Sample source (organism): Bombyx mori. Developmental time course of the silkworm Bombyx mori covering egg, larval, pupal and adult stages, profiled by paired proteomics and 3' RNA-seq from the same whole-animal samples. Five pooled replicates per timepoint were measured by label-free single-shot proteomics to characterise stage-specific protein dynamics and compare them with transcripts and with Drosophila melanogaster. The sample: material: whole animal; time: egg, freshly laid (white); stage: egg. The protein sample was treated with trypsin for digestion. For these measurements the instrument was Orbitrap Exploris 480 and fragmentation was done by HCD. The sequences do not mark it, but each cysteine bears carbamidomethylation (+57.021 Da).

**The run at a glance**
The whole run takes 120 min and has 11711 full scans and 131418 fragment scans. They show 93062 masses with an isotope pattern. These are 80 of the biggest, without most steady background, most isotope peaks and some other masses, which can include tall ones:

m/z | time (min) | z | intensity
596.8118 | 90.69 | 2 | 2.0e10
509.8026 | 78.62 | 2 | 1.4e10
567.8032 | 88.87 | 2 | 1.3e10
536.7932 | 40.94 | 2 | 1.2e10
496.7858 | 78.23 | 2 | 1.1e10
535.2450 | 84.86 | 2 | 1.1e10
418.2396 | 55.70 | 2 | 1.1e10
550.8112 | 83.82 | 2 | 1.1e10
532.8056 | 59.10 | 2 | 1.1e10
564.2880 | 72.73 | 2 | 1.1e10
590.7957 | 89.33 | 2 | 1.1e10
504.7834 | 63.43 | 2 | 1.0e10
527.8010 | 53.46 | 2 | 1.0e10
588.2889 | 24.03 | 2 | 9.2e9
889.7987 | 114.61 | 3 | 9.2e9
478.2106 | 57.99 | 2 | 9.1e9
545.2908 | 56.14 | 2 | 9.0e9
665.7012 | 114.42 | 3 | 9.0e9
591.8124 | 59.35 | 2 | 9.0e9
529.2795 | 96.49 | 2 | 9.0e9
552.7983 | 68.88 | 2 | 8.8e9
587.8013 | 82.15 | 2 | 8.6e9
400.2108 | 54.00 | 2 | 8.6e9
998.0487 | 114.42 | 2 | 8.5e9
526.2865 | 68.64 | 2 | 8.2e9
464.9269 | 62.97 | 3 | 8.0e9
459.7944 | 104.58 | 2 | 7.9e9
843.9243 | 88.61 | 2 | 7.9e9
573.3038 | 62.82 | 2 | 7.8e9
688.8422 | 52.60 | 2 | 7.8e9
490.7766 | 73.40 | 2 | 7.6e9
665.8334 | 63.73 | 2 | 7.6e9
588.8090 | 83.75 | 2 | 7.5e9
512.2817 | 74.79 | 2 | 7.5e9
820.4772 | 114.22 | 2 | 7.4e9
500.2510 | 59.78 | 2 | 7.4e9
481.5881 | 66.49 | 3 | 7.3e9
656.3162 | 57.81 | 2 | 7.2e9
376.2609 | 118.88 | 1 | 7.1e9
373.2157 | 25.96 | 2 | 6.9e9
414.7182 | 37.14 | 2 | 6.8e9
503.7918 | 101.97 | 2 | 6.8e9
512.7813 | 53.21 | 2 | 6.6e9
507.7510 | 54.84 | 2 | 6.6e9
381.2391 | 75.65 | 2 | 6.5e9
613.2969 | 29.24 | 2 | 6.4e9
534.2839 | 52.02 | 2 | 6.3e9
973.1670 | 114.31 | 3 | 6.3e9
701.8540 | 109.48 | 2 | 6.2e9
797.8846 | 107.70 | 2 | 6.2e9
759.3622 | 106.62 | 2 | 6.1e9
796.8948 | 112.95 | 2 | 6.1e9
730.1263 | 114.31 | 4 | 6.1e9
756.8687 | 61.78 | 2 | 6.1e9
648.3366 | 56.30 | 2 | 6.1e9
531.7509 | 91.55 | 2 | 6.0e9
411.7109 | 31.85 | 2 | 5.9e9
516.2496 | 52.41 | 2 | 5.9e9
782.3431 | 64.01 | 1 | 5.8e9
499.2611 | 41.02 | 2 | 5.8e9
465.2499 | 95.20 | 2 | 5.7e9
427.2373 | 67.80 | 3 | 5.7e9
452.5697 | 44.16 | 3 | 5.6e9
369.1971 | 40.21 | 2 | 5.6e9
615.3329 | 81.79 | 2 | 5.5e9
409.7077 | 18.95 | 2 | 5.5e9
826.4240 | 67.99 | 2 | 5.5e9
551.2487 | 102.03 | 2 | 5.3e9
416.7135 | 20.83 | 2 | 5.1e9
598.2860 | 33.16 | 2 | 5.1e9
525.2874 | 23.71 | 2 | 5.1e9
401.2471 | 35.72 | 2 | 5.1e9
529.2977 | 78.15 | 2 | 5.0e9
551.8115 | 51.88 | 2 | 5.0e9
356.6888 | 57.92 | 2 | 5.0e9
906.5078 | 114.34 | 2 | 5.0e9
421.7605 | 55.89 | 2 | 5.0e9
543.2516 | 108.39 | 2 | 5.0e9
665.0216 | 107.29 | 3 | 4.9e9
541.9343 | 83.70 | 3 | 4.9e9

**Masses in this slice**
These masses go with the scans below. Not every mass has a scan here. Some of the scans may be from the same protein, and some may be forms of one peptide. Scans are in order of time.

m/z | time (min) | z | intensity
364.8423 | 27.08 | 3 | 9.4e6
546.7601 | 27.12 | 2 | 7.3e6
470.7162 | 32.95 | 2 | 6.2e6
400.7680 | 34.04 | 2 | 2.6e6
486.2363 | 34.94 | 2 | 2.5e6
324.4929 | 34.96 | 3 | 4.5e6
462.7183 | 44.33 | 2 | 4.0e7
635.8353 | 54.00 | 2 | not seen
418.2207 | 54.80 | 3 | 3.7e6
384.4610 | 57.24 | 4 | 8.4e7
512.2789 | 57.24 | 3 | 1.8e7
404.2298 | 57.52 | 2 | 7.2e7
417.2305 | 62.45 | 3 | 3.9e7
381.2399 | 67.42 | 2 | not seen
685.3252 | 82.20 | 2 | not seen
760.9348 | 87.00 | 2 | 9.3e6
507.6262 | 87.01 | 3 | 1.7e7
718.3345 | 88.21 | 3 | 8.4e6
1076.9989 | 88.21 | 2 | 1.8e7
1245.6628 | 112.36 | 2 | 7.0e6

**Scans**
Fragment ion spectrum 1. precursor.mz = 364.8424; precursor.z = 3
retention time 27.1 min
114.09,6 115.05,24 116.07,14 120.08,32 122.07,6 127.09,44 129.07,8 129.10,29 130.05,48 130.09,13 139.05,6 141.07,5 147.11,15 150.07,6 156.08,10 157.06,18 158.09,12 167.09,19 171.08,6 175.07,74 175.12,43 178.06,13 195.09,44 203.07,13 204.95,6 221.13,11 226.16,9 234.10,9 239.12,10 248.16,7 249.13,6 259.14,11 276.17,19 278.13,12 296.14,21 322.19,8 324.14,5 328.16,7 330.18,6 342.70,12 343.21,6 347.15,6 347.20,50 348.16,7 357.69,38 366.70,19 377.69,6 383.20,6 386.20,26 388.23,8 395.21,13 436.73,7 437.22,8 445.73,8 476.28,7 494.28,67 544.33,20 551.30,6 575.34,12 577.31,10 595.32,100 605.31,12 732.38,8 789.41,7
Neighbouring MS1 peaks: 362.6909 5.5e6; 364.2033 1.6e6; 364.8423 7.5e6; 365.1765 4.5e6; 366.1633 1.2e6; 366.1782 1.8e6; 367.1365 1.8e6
Suggested sequence: DSTGHTFATR
Estimated confidence: confident, 99%
Assignments:
120.08,F immonium
158.09,y1-17
167.09,int. GH-28
175.07,a2
175.12,y1
195.09,int. GH
203.07,b2
221.13,int. TF-28
239.12,int. HT
249.13,int. TF
259.14,y2-17
276.17,y2
278.13,int. TGH-18
296.14,int. TGH
330.18,y3-17
347.20,y3
357.69,y6-18^2
366.70,y6^2
386.20,y7-18^2
395.21,y7^2
436.73,y8-18^2
445.73,y8^2
494.28,y4
577.31,y5-18
595.32,y5
732.38,y6
789.41,y7

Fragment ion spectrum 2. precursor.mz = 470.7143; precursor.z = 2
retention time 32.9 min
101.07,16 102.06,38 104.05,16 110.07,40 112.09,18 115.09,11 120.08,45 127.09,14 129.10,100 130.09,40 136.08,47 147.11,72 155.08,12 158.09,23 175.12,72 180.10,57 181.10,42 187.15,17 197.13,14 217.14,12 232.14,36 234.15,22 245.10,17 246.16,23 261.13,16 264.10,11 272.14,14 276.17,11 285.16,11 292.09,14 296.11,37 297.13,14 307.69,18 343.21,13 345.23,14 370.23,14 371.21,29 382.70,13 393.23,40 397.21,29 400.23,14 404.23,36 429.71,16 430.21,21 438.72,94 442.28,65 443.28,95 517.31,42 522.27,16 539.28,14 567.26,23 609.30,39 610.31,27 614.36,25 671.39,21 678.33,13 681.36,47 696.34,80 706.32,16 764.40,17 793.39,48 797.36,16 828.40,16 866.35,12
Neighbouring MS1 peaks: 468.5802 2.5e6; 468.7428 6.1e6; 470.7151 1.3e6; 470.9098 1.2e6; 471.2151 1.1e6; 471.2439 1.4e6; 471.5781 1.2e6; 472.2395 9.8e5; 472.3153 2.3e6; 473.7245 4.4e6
Suggested sequence: M(ox)PSSEFAR
Estimated confidence: confident, 99%
Assignments:
102.06,E immonium
104.05,M immonium
112.09,R-17 immonium
120.08,F immonium
158.09,y1-17
175.12,y1
181.10,b2-64
245.10,b2
246.16,y2
393.23,y3
438.72,p-64^2
522.27,y4
609.30,y5
678.33,y6-18
696.34,y6
793.39,y7
Likely co-fragmented peptide: NNRPEEGPLQTR (3+), giving y2 276.17, y3 404.23, y4 517.31, y5 614.36, y6 671.39, b7 797.36

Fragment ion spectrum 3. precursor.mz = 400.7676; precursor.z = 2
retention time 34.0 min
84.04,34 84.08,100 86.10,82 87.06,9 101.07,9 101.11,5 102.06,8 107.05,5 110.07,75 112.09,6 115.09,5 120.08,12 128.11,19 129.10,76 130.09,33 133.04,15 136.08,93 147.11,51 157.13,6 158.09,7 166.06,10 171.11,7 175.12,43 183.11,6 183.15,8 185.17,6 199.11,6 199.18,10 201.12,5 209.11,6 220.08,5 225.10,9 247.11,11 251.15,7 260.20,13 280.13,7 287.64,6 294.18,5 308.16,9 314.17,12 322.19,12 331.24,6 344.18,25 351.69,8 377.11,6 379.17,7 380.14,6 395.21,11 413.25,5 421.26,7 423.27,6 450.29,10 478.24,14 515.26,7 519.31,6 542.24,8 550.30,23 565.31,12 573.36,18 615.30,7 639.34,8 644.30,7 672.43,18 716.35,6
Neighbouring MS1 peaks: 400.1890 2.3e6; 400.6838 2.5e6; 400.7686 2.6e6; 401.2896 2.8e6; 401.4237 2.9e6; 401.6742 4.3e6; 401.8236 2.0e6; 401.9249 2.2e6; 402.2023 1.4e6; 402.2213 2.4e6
Suggested sequence: KVLEAIK
Estimated confidence: confident, 98%
Assignments:
84.04,E-18 immonium
84.08,K-17 immonium
86.10,L/I immonium
101.11,a1
102.06,E immonium
129.10,y1-18
130.09,y1-17
147.11,y1
260.20,y2
314.17,int. LEA
331.24,y3
573.36,y5
672.43,y6

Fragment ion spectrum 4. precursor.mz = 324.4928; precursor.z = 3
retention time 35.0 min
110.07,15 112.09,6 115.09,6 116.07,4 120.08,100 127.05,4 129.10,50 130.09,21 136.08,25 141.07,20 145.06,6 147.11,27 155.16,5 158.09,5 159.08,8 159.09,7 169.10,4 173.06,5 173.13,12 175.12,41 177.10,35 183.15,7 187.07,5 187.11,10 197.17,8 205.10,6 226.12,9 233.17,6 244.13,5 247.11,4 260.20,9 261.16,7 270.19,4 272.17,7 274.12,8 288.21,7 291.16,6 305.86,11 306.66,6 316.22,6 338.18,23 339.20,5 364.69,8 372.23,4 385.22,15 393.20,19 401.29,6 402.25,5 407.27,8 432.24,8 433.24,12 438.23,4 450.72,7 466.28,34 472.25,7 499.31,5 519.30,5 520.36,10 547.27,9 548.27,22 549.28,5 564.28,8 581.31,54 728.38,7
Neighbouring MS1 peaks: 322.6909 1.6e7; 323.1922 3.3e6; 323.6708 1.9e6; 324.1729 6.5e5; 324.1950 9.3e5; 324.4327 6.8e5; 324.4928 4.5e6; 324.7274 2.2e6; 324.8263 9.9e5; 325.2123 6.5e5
Suggested sequence: ADGFDKYR
Estimated confidence: confident, 99%
Assignments:
112.09,R-17 immonium
120.08,F immonium
136.08,Y immonium
145.06,int. DG-28
158.09,y1-17
159.08,a2
173.06,int. DG
175.12,y1
177.10,int. GF-28
187.07,b2
205.10,int. GF
244.13,int. DK
291.16,y4^2
338.18,y2
364.69,y5^2
393.20,y6^2
450.72,y7^2
466.28,y3
564.28,y4-17
581.31,y4
728.38,y5

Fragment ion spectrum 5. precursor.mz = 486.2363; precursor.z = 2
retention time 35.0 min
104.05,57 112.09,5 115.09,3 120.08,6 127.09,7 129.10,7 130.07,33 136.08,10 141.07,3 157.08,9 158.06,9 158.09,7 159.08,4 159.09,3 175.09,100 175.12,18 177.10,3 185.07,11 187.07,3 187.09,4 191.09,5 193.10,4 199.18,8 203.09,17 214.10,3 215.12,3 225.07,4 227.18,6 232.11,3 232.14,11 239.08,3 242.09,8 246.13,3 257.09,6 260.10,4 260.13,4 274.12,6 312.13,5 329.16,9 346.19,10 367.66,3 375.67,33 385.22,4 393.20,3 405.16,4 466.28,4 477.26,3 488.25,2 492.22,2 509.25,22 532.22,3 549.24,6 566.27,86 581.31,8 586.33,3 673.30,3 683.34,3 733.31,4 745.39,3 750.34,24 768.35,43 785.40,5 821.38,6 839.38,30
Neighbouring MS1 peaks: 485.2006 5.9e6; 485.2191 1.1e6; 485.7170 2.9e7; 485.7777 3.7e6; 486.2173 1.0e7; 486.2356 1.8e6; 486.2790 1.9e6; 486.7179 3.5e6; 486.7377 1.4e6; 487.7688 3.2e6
The same neutral mass as scan 4, in a different charge state and at about the same time. Recurring here: scan 4's b2, y1, y3, y4 and y6^2.
Suggested sequence: ADGFDKYR
Estimated confidence: fairly confident, 90%
Assignments:
112.09,R-17 immonium
120.08,F immonium
136.08,Y immonium
158.09,y1-17
159.08,a2
175.12,y1
187.07,b2
393.20,y6^2
466.28,y3
581.31,y4
785.40,y6

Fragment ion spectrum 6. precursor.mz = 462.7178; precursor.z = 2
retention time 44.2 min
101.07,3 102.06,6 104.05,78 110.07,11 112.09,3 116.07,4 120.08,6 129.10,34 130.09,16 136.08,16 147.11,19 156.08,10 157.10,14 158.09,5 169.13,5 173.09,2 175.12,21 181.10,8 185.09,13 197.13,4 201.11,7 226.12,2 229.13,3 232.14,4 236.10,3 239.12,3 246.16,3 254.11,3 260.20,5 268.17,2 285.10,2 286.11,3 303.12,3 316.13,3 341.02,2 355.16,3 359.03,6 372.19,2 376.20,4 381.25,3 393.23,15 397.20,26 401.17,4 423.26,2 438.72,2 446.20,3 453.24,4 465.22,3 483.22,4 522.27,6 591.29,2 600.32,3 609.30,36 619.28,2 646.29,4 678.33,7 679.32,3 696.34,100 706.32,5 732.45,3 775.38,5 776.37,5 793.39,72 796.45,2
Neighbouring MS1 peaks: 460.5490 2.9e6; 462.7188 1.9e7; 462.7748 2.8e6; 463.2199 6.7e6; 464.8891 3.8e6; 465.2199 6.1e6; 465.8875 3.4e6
Relative to scan 2, the neutral mass is about 15.99 Da lighter. The peaks in common include scan 2's y1, y2, y3, y4, y5, y6 and y7.
Suggested sequence: MPSSEFAR
Estimated confidence: confident, 99%
Assignments:
102.06,E immonium
104.05,M immonium
112.09,R-17 immonium
120.08,F immonium
157.10,int. PS-28
158.09,y1-17
175.12,y1
185.09,int. PS
201.11,a2
229.13,y2-17
246.16,y2
316.13,b3
376.20,y3-17
393.23,y3
397.20,y7^2
401.17,int. PSSE
522.27,y4
591.29,y5-18
609.30,y5
678.33,y6-18
696.34,y6
775.38,y7-18
793.39,y7

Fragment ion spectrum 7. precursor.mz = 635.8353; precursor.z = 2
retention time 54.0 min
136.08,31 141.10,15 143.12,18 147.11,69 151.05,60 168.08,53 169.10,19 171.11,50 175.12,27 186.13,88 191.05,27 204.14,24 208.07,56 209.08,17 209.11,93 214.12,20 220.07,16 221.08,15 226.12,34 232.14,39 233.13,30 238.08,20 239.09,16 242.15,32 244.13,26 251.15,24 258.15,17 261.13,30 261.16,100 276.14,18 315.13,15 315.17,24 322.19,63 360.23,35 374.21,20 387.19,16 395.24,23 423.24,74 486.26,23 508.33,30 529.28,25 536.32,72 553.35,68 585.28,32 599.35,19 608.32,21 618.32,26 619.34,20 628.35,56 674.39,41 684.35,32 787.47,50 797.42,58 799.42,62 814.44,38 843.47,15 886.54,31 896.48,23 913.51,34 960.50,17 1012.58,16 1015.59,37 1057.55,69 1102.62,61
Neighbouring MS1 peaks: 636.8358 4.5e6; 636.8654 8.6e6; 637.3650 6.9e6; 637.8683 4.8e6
Suggested sequence: NVPYLVTHDGR
Estimated confidence: confident, 99%
Assignments:
136.08,Y immonium
175.12,y1
186.13,a2
214.12,b2
232.14,y2
529.28,y9^2
585.28,y5
684.35,y6
960.50,y8
1057.55,y9

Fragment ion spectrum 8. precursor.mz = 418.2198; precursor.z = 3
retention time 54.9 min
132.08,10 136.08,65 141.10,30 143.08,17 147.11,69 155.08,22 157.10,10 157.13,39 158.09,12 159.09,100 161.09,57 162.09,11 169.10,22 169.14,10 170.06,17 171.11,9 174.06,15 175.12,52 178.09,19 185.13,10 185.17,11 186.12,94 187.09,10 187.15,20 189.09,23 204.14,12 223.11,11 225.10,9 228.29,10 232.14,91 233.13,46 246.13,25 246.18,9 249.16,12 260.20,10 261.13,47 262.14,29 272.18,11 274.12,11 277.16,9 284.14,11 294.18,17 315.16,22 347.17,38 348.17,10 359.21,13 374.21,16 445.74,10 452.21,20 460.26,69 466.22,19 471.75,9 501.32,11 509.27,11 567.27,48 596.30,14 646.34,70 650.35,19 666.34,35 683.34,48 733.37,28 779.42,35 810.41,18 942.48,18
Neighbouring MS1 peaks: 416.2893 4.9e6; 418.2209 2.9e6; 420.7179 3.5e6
Suggested sequence: NVPYLVT(-h2o)HDGR
Estimated confidence: tentative, 50%
Runners-up: NVPYLVTHD(-h2o)GR, doubtful, 25%
Localization is not certain.
Assignments (best match):
136.08,Y immonium
158.09,y1-17
175.12,y1
186.12,a2
232.14,y2
284.14,y5^2
347.17,y3
374.21,int. PYL
466.22,y4-18
471.75,y8^2
567.27,y5
666.34,y6
779.42,y7
942.48,y8

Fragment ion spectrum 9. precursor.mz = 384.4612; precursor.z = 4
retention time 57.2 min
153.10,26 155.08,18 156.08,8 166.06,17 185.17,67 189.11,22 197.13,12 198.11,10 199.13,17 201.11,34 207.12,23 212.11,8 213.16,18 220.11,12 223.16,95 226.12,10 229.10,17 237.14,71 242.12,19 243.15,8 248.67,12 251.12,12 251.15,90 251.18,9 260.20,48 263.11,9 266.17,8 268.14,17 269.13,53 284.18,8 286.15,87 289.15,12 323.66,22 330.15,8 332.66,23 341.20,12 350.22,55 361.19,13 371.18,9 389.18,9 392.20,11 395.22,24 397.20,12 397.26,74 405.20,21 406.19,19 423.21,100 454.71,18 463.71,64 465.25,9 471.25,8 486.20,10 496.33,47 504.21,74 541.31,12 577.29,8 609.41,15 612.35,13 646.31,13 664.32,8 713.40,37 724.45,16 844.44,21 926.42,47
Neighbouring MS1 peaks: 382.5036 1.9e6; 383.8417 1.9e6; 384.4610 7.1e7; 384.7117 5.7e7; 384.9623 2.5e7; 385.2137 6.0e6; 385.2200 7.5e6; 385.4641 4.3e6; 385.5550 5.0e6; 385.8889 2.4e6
Suggested sequence: ERHPGSFDIVHIK
Estimated confidence: confident, 99%
Assignments:
155.08,int. PG
185.17,int. IV-28
199.13,y3^2
212.11,b3^2
213.16,int. IV
223.16,int. HI-28
237.14,int. VH
242.12,int. PGS
248.67,y4^2
251.15,int. HI
260.20,y2
263.11,int. FD
268.14,b2-18
269.13,b2-17
286.15,b2
289.15,b5^2
323.66,b6-18^2
332.66,b6^2
350.22,int. IVH
395.22,a3
397.20,b7-18^2
397.26,y3
405.20,b3-18
406.19,b7^2
423.21,b3
454.71,b8-18^2
463.71,b8^2
465.25,int. DIVH
496.33,y4
504.21,int. PGSFD
577.29,b5
609.41,y5
646.31,b6-18
664.32,b6
724.45,y6
926.42,b8

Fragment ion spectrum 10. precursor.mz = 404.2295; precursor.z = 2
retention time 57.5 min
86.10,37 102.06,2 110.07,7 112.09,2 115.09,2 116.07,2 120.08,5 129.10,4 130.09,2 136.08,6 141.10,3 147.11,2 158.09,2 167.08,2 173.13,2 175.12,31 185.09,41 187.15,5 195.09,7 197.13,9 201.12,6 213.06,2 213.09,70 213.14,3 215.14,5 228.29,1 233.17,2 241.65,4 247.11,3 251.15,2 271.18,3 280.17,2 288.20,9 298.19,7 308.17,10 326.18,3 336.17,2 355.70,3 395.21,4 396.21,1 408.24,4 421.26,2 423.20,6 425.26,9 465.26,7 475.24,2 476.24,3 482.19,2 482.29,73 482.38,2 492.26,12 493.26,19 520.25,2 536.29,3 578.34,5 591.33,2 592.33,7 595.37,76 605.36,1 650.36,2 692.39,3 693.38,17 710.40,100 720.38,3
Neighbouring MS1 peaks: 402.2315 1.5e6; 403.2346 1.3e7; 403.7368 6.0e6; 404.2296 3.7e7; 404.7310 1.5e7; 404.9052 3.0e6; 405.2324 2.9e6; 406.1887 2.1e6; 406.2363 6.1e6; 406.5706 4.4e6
Suggested sequence: PDIGHIR
Estimated confidence: confident, 99%
Assignments:
86.10,L/I immonium
110.07,H immonium
112.09,R-17 immonium
158.09,y1-17
175.12,y1
185.09,a2
195.09,int. GH
213.09,b2
241.65,y4^2
251.15,int. HI
271.18,y2-17
288.20,y2
298.19,y5^2
308.17,int. IGH
326.18,b3
355.70,y6^2
408.24,y3-17
421.26,int. IGHI
423.20,int. DIGH
425.26,y3
465.26,y4-17
482.29,y4
492.26,a5
520.25,b5
578.34,y5-17
595.37,y5
692.39,y6-18
693.38,y6-17
710.40,y6

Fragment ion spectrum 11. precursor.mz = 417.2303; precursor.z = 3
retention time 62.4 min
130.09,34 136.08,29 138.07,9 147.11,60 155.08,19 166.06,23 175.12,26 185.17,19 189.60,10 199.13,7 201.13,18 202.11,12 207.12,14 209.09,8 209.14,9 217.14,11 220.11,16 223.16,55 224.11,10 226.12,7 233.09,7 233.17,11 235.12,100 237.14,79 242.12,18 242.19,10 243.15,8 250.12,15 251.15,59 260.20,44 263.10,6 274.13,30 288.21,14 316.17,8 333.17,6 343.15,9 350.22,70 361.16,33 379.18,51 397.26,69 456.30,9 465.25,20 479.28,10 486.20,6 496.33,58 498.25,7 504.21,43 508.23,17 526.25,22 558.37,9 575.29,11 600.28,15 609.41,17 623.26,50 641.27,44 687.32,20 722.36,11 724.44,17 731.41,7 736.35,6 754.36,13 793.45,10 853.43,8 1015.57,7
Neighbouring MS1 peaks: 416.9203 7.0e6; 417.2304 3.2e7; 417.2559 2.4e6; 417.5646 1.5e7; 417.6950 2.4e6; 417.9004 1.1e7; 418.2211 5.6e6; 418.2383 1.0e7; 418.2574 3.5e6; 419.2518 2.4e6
Compared with scan 9, the neutral mass is about 285.15 Da lighter. Shared peaks include that scan's y2, y3, y3^2, y4, y5 and y6. Moved by the same mass: that scan's b6 to 379.18 (b4 here), b8 to 641.27 (b6 here).
Suggested sequence: HPGSFDIVHIK
Estimated confidence: confident, 99%
Assignments:
130.09,y1-17
147.11,y1
155.08,int. PG
199.13,y3^2
209.14,int. VH-28
223.16,int. HI-28
224.11,int. PGS-18
235.12,b2
237.14,int. VH
242.12,int. PGS
242.19,y2-18
251.15,int. HI
260.20,y2
263.10,int. FD
274.13,b3-18
350.22,int. IVH
361.16,b4-18
379.18,b4
397.26,y3
465.25,int. DIVH
496.33,y4
498.25,a5
504.21,int. PGSFD
508.23,b5-18
526.25,b5
609.41,y5
623.26,b6-18
641.27,b6
724.44,y6
736.35,b7-18
754.36,b7
853.43,b8
1015.57,y9

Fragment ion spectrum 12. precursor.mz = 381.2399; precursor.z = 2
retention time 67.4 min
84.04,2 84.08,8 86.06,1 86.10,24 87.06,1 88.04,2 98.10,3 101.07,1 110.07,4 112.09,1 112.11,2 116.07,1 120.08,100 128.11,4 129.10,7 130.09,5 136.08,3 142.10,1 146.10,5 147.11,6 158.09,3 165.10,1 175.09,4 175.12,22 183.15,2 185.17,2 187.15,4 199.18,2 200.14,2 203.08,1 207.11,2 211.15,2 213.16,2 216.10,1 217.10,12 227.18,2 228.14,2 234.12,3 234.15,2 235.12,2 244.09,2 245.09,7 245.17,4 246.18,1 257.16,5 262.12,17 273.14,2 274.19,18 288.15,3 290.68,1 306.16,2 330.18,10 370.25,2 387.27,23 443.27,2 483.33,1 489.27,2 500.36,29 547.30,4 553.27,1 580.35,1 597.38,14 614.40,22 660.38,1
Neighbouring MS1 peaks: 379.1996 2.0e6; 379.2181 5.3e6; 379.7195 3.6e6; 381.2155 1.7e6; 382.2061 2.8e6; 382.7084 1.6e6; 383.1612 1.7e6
Suggested sequence: unknown

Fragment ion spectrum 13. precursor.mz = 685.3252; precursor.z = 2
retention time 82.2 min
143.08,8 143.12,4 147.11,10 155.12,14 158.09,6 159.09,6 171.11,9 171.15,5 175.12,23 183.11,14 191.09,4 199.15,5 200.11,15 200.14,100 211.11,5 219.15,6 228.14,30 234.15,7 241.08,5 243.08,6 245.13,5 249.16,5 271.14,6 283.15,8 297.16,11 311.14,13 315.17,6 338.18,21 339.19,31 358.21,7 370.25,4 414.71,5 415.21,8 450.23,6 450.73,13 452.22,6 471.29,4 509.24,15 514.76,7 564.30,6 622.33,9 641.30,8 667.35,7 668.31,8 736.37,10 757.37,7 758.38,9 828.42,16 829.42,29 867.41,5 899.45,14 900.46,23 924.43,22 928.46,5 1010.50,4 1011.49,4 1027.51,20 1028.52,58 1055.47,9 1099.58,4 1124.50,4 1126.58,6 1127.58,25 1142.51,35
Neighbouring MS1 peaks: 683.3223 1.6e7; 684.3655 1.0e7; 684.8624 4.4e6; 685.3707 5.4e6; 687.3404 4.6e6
Suggested sequence: NISMGMNLGSMSK
Estimated confidence: fairly confident, 90%
Assignments:
147.11,y1
200.14,a2
211.11,b2-17
228.14,b2
234.15,y2
297.16,b3-18
315.17,b3
452.22,y4
509.24,y5
622.33,y6
736.37,y7
867.41,y8
924.43,y9
1055.47,y10
1124.50,y11-18
1142.51,y11

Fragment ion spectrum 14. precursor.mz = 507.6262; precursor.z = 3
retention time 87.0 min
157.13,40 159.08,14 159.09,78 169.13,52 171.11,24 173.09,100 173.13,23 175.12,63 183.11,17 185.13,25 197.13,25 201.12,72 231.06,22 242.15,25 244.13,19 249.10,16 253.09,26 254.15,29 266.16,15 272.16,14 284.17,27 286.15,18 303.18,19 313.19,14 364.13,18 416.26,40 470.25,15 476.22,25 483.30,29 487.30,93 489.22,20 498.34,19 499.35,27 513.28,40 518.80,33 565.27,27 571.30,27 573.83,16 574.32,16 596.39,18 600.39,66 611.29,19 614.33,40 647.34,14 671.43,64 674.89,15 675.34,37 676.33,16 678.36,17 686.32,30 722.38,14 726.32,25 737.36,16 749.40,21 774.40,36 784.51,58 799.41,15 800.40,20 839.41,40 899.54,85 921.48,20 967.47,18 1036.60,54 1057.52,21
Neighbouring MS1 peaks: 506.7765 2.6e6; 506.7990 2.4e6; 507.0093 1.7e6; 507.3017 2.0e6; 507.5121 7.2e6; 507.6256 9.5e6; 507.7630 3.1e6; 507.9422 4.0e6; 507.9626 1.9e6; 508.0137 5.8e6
Suggested sequence: TAALQHDLALALQR
Estimated confidence: confident, 99%
Assignments:
173.09,b2
175.12,y1
244.13,b3
286.15,y2-17
303.18,y2
313.19,int. ALQ
416.26,y3
487.30,y4
518.80,y9^2
573.83,y10-18^2
574.32,y10-17^2
600.39,y5
671.43,y6
674.89,y12^2
737.36,b7
784.51,y7
899.54,y8
921.48,b9
1036.60,y9
Likely co-fragmented peptide: VAYHFGVPVGAEWTGTAHK (4+), giving b2 171.11, y2 284.17, y5 513.28, y6 614.33, b7 774.40, y10 1057.52

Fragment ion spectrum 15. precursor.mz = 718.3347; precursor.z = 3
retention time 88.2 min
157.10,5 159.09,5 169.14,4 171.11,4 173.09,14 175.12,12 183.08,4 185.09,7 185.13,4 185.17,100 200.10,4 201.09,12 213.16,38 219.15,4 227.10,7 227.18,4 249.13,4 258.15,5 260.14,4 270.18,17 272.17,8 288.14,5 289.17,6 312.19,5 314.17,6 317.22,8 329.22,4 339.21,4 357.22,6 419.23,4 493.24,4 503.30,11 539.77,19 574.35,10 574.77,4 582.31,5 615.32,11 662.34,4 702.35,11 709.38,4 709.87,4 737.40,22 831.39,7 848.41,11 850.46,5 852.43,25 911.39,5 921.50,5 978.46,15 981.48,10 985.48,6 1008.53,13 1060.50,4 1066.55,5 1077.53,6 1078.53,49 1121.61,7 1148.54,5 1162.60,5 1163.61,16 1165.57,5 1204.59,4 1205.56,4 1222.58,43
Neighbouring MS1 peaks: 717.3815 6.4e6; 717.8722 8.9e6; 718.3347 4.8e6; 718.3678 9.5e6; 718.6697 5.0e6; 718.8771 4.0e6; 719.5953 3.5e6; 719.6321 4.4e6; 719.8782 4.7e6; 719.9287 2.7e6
Suggested sequence: AQDNADNVTFVFESPNQEK
Estimated confidence: fairly confident, 90%
Assignments:
183.08,b2-17
200.10,b2
258.15,y2-18
615.32,y5
702.35,y6
831.39,y7
911.39,b9-18
978.46,y8
1060.50,y9-17
1077.53,y9

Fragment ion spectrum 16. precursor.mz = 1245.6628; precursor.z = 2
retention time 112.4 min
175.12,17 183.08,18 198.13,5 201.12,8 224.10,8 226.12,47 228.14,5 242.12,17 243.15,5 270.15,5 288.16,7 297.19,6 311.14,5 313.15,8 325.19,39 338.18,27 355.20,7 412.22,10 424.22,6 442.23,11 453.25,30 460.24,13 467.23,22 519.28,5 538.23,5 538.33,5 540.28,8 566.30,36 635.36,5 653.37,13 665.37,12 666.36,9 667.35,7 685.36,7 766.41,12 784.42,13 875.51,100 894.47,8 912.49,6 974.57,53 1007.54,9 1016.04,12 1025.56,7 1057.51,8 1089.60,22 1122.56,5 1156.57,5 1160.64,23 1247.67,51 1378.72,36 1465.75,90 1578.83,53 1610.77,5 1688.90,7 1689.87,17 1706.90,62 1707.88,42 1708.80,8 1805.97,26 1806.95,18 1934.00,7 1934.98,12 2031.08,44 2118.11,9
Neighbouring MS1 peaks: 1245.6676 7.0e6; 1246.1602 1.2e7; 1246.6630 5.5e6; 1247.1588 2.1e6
Suggested sequence: ATSLSPQVQLSMSADVPLVVEYR
Estimated confidence: fairly confident, 90%
Assignments:
175.12,y1
198.13,int. PQ-28
201.12,int. SL
226.12,int. PQ
228.14,int. QV
242.12,b3-18
270.15,int. SLS-18
288.16,int. SLS
313.15,int. SPQ
325.19,int. PQV
338.18,y2
355.20,b4-18
412.22,int. SPQV
442.23,b5-18
453.25,int. PQVQ
460.24,b5
467.23,y3
538.33,int. PLVVE
566.30,y4
653.37,int. PQVQLS
665.37,y5
667.35,b7-18
685.36,b7
766.41,b8-18
784.42,b8
875.51,y7
894.47,b9-18
912.49,b9
974.57,y8
1016.04,y18^2
1025.56,b10
1089.60,y9
1160.64,y10
1247.67,y11
1378.72,y12
1465.75,y13
1578.83,y14
1689.87,y15-17
1706.90,y15
1805.97,y16
2031.08,y18
2118.11,y19

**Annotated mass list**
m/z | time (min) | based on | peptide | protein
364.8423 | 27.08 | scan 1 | DSTGHTFATR | RpS4
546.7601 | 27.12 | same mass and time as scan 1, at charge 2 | DSTGHTFATR | RpS4
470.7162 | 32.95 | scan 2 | M(ox)PSSEFAR | PCNA
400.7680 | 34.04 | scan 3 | KVLEAIK | PCNA
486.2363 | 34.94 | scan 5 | ADGFDKYR | PCNA
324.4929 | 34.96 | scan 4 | ADGFDKYR | PCNA
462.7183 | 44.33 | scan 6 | MPSSEFAR | PCNA
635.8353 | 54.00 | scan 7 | NVPYLVTHDGR | RpS4
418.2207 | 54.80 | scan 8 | NVPYLVT(-h2o)HDGR (only a guess) | RpS4, if the peptide is right
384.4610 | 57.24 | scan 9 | ERHPGSFDIVHIK | RpS4
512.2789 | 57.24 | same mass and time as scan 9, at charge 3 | ERHPGSFDIVHIK | RpS4
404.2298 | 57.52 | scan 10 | PDIGHIR | PCNA
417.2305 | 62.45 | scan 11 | HPGSFDIVHIK | RpS4
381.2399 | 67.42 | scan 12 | no label | -
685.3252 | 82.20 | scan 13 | NISMGMNLGSMSK | PCNA
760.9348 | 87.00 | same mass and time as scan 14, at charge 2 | TAALQHDLALALQR | F-actin-capping protein subunit beta (Q1HPW1)
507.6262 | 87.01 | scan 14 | TAALQHDLALALQR | F-actin-capping protein subunit beta (Q1HPW1)
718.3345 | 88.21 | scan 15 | AQDNADNVTFVFESPNQEK | PCNA
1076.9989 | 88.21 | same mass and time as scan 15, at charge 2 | AQDNADNVTFVFESPNQEK | PCNA
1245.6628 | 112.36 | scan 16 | ATSLSPQVQLSMSADVPLVVEYR | PCNA

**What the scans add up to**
- Scans 1, 7, 9 and 11: 4 peptides of Small ribosomal subunit protein eS4 (RpS4, Q5UAP0). These scans cover residues 135-145 and 199-221 of its 263 residues. Scan 8 may belong here too.
- Scans 2, 3, 4, 5, 6, 10, 13, 15 and 16: 7 peptides of Proliferating cell nuclear antigen (PCNA, O01377). These scans cover residues 14-20, 54-61, 65-77, 92-110, 139-146, 218-240 and 242-248 of its 260 residues.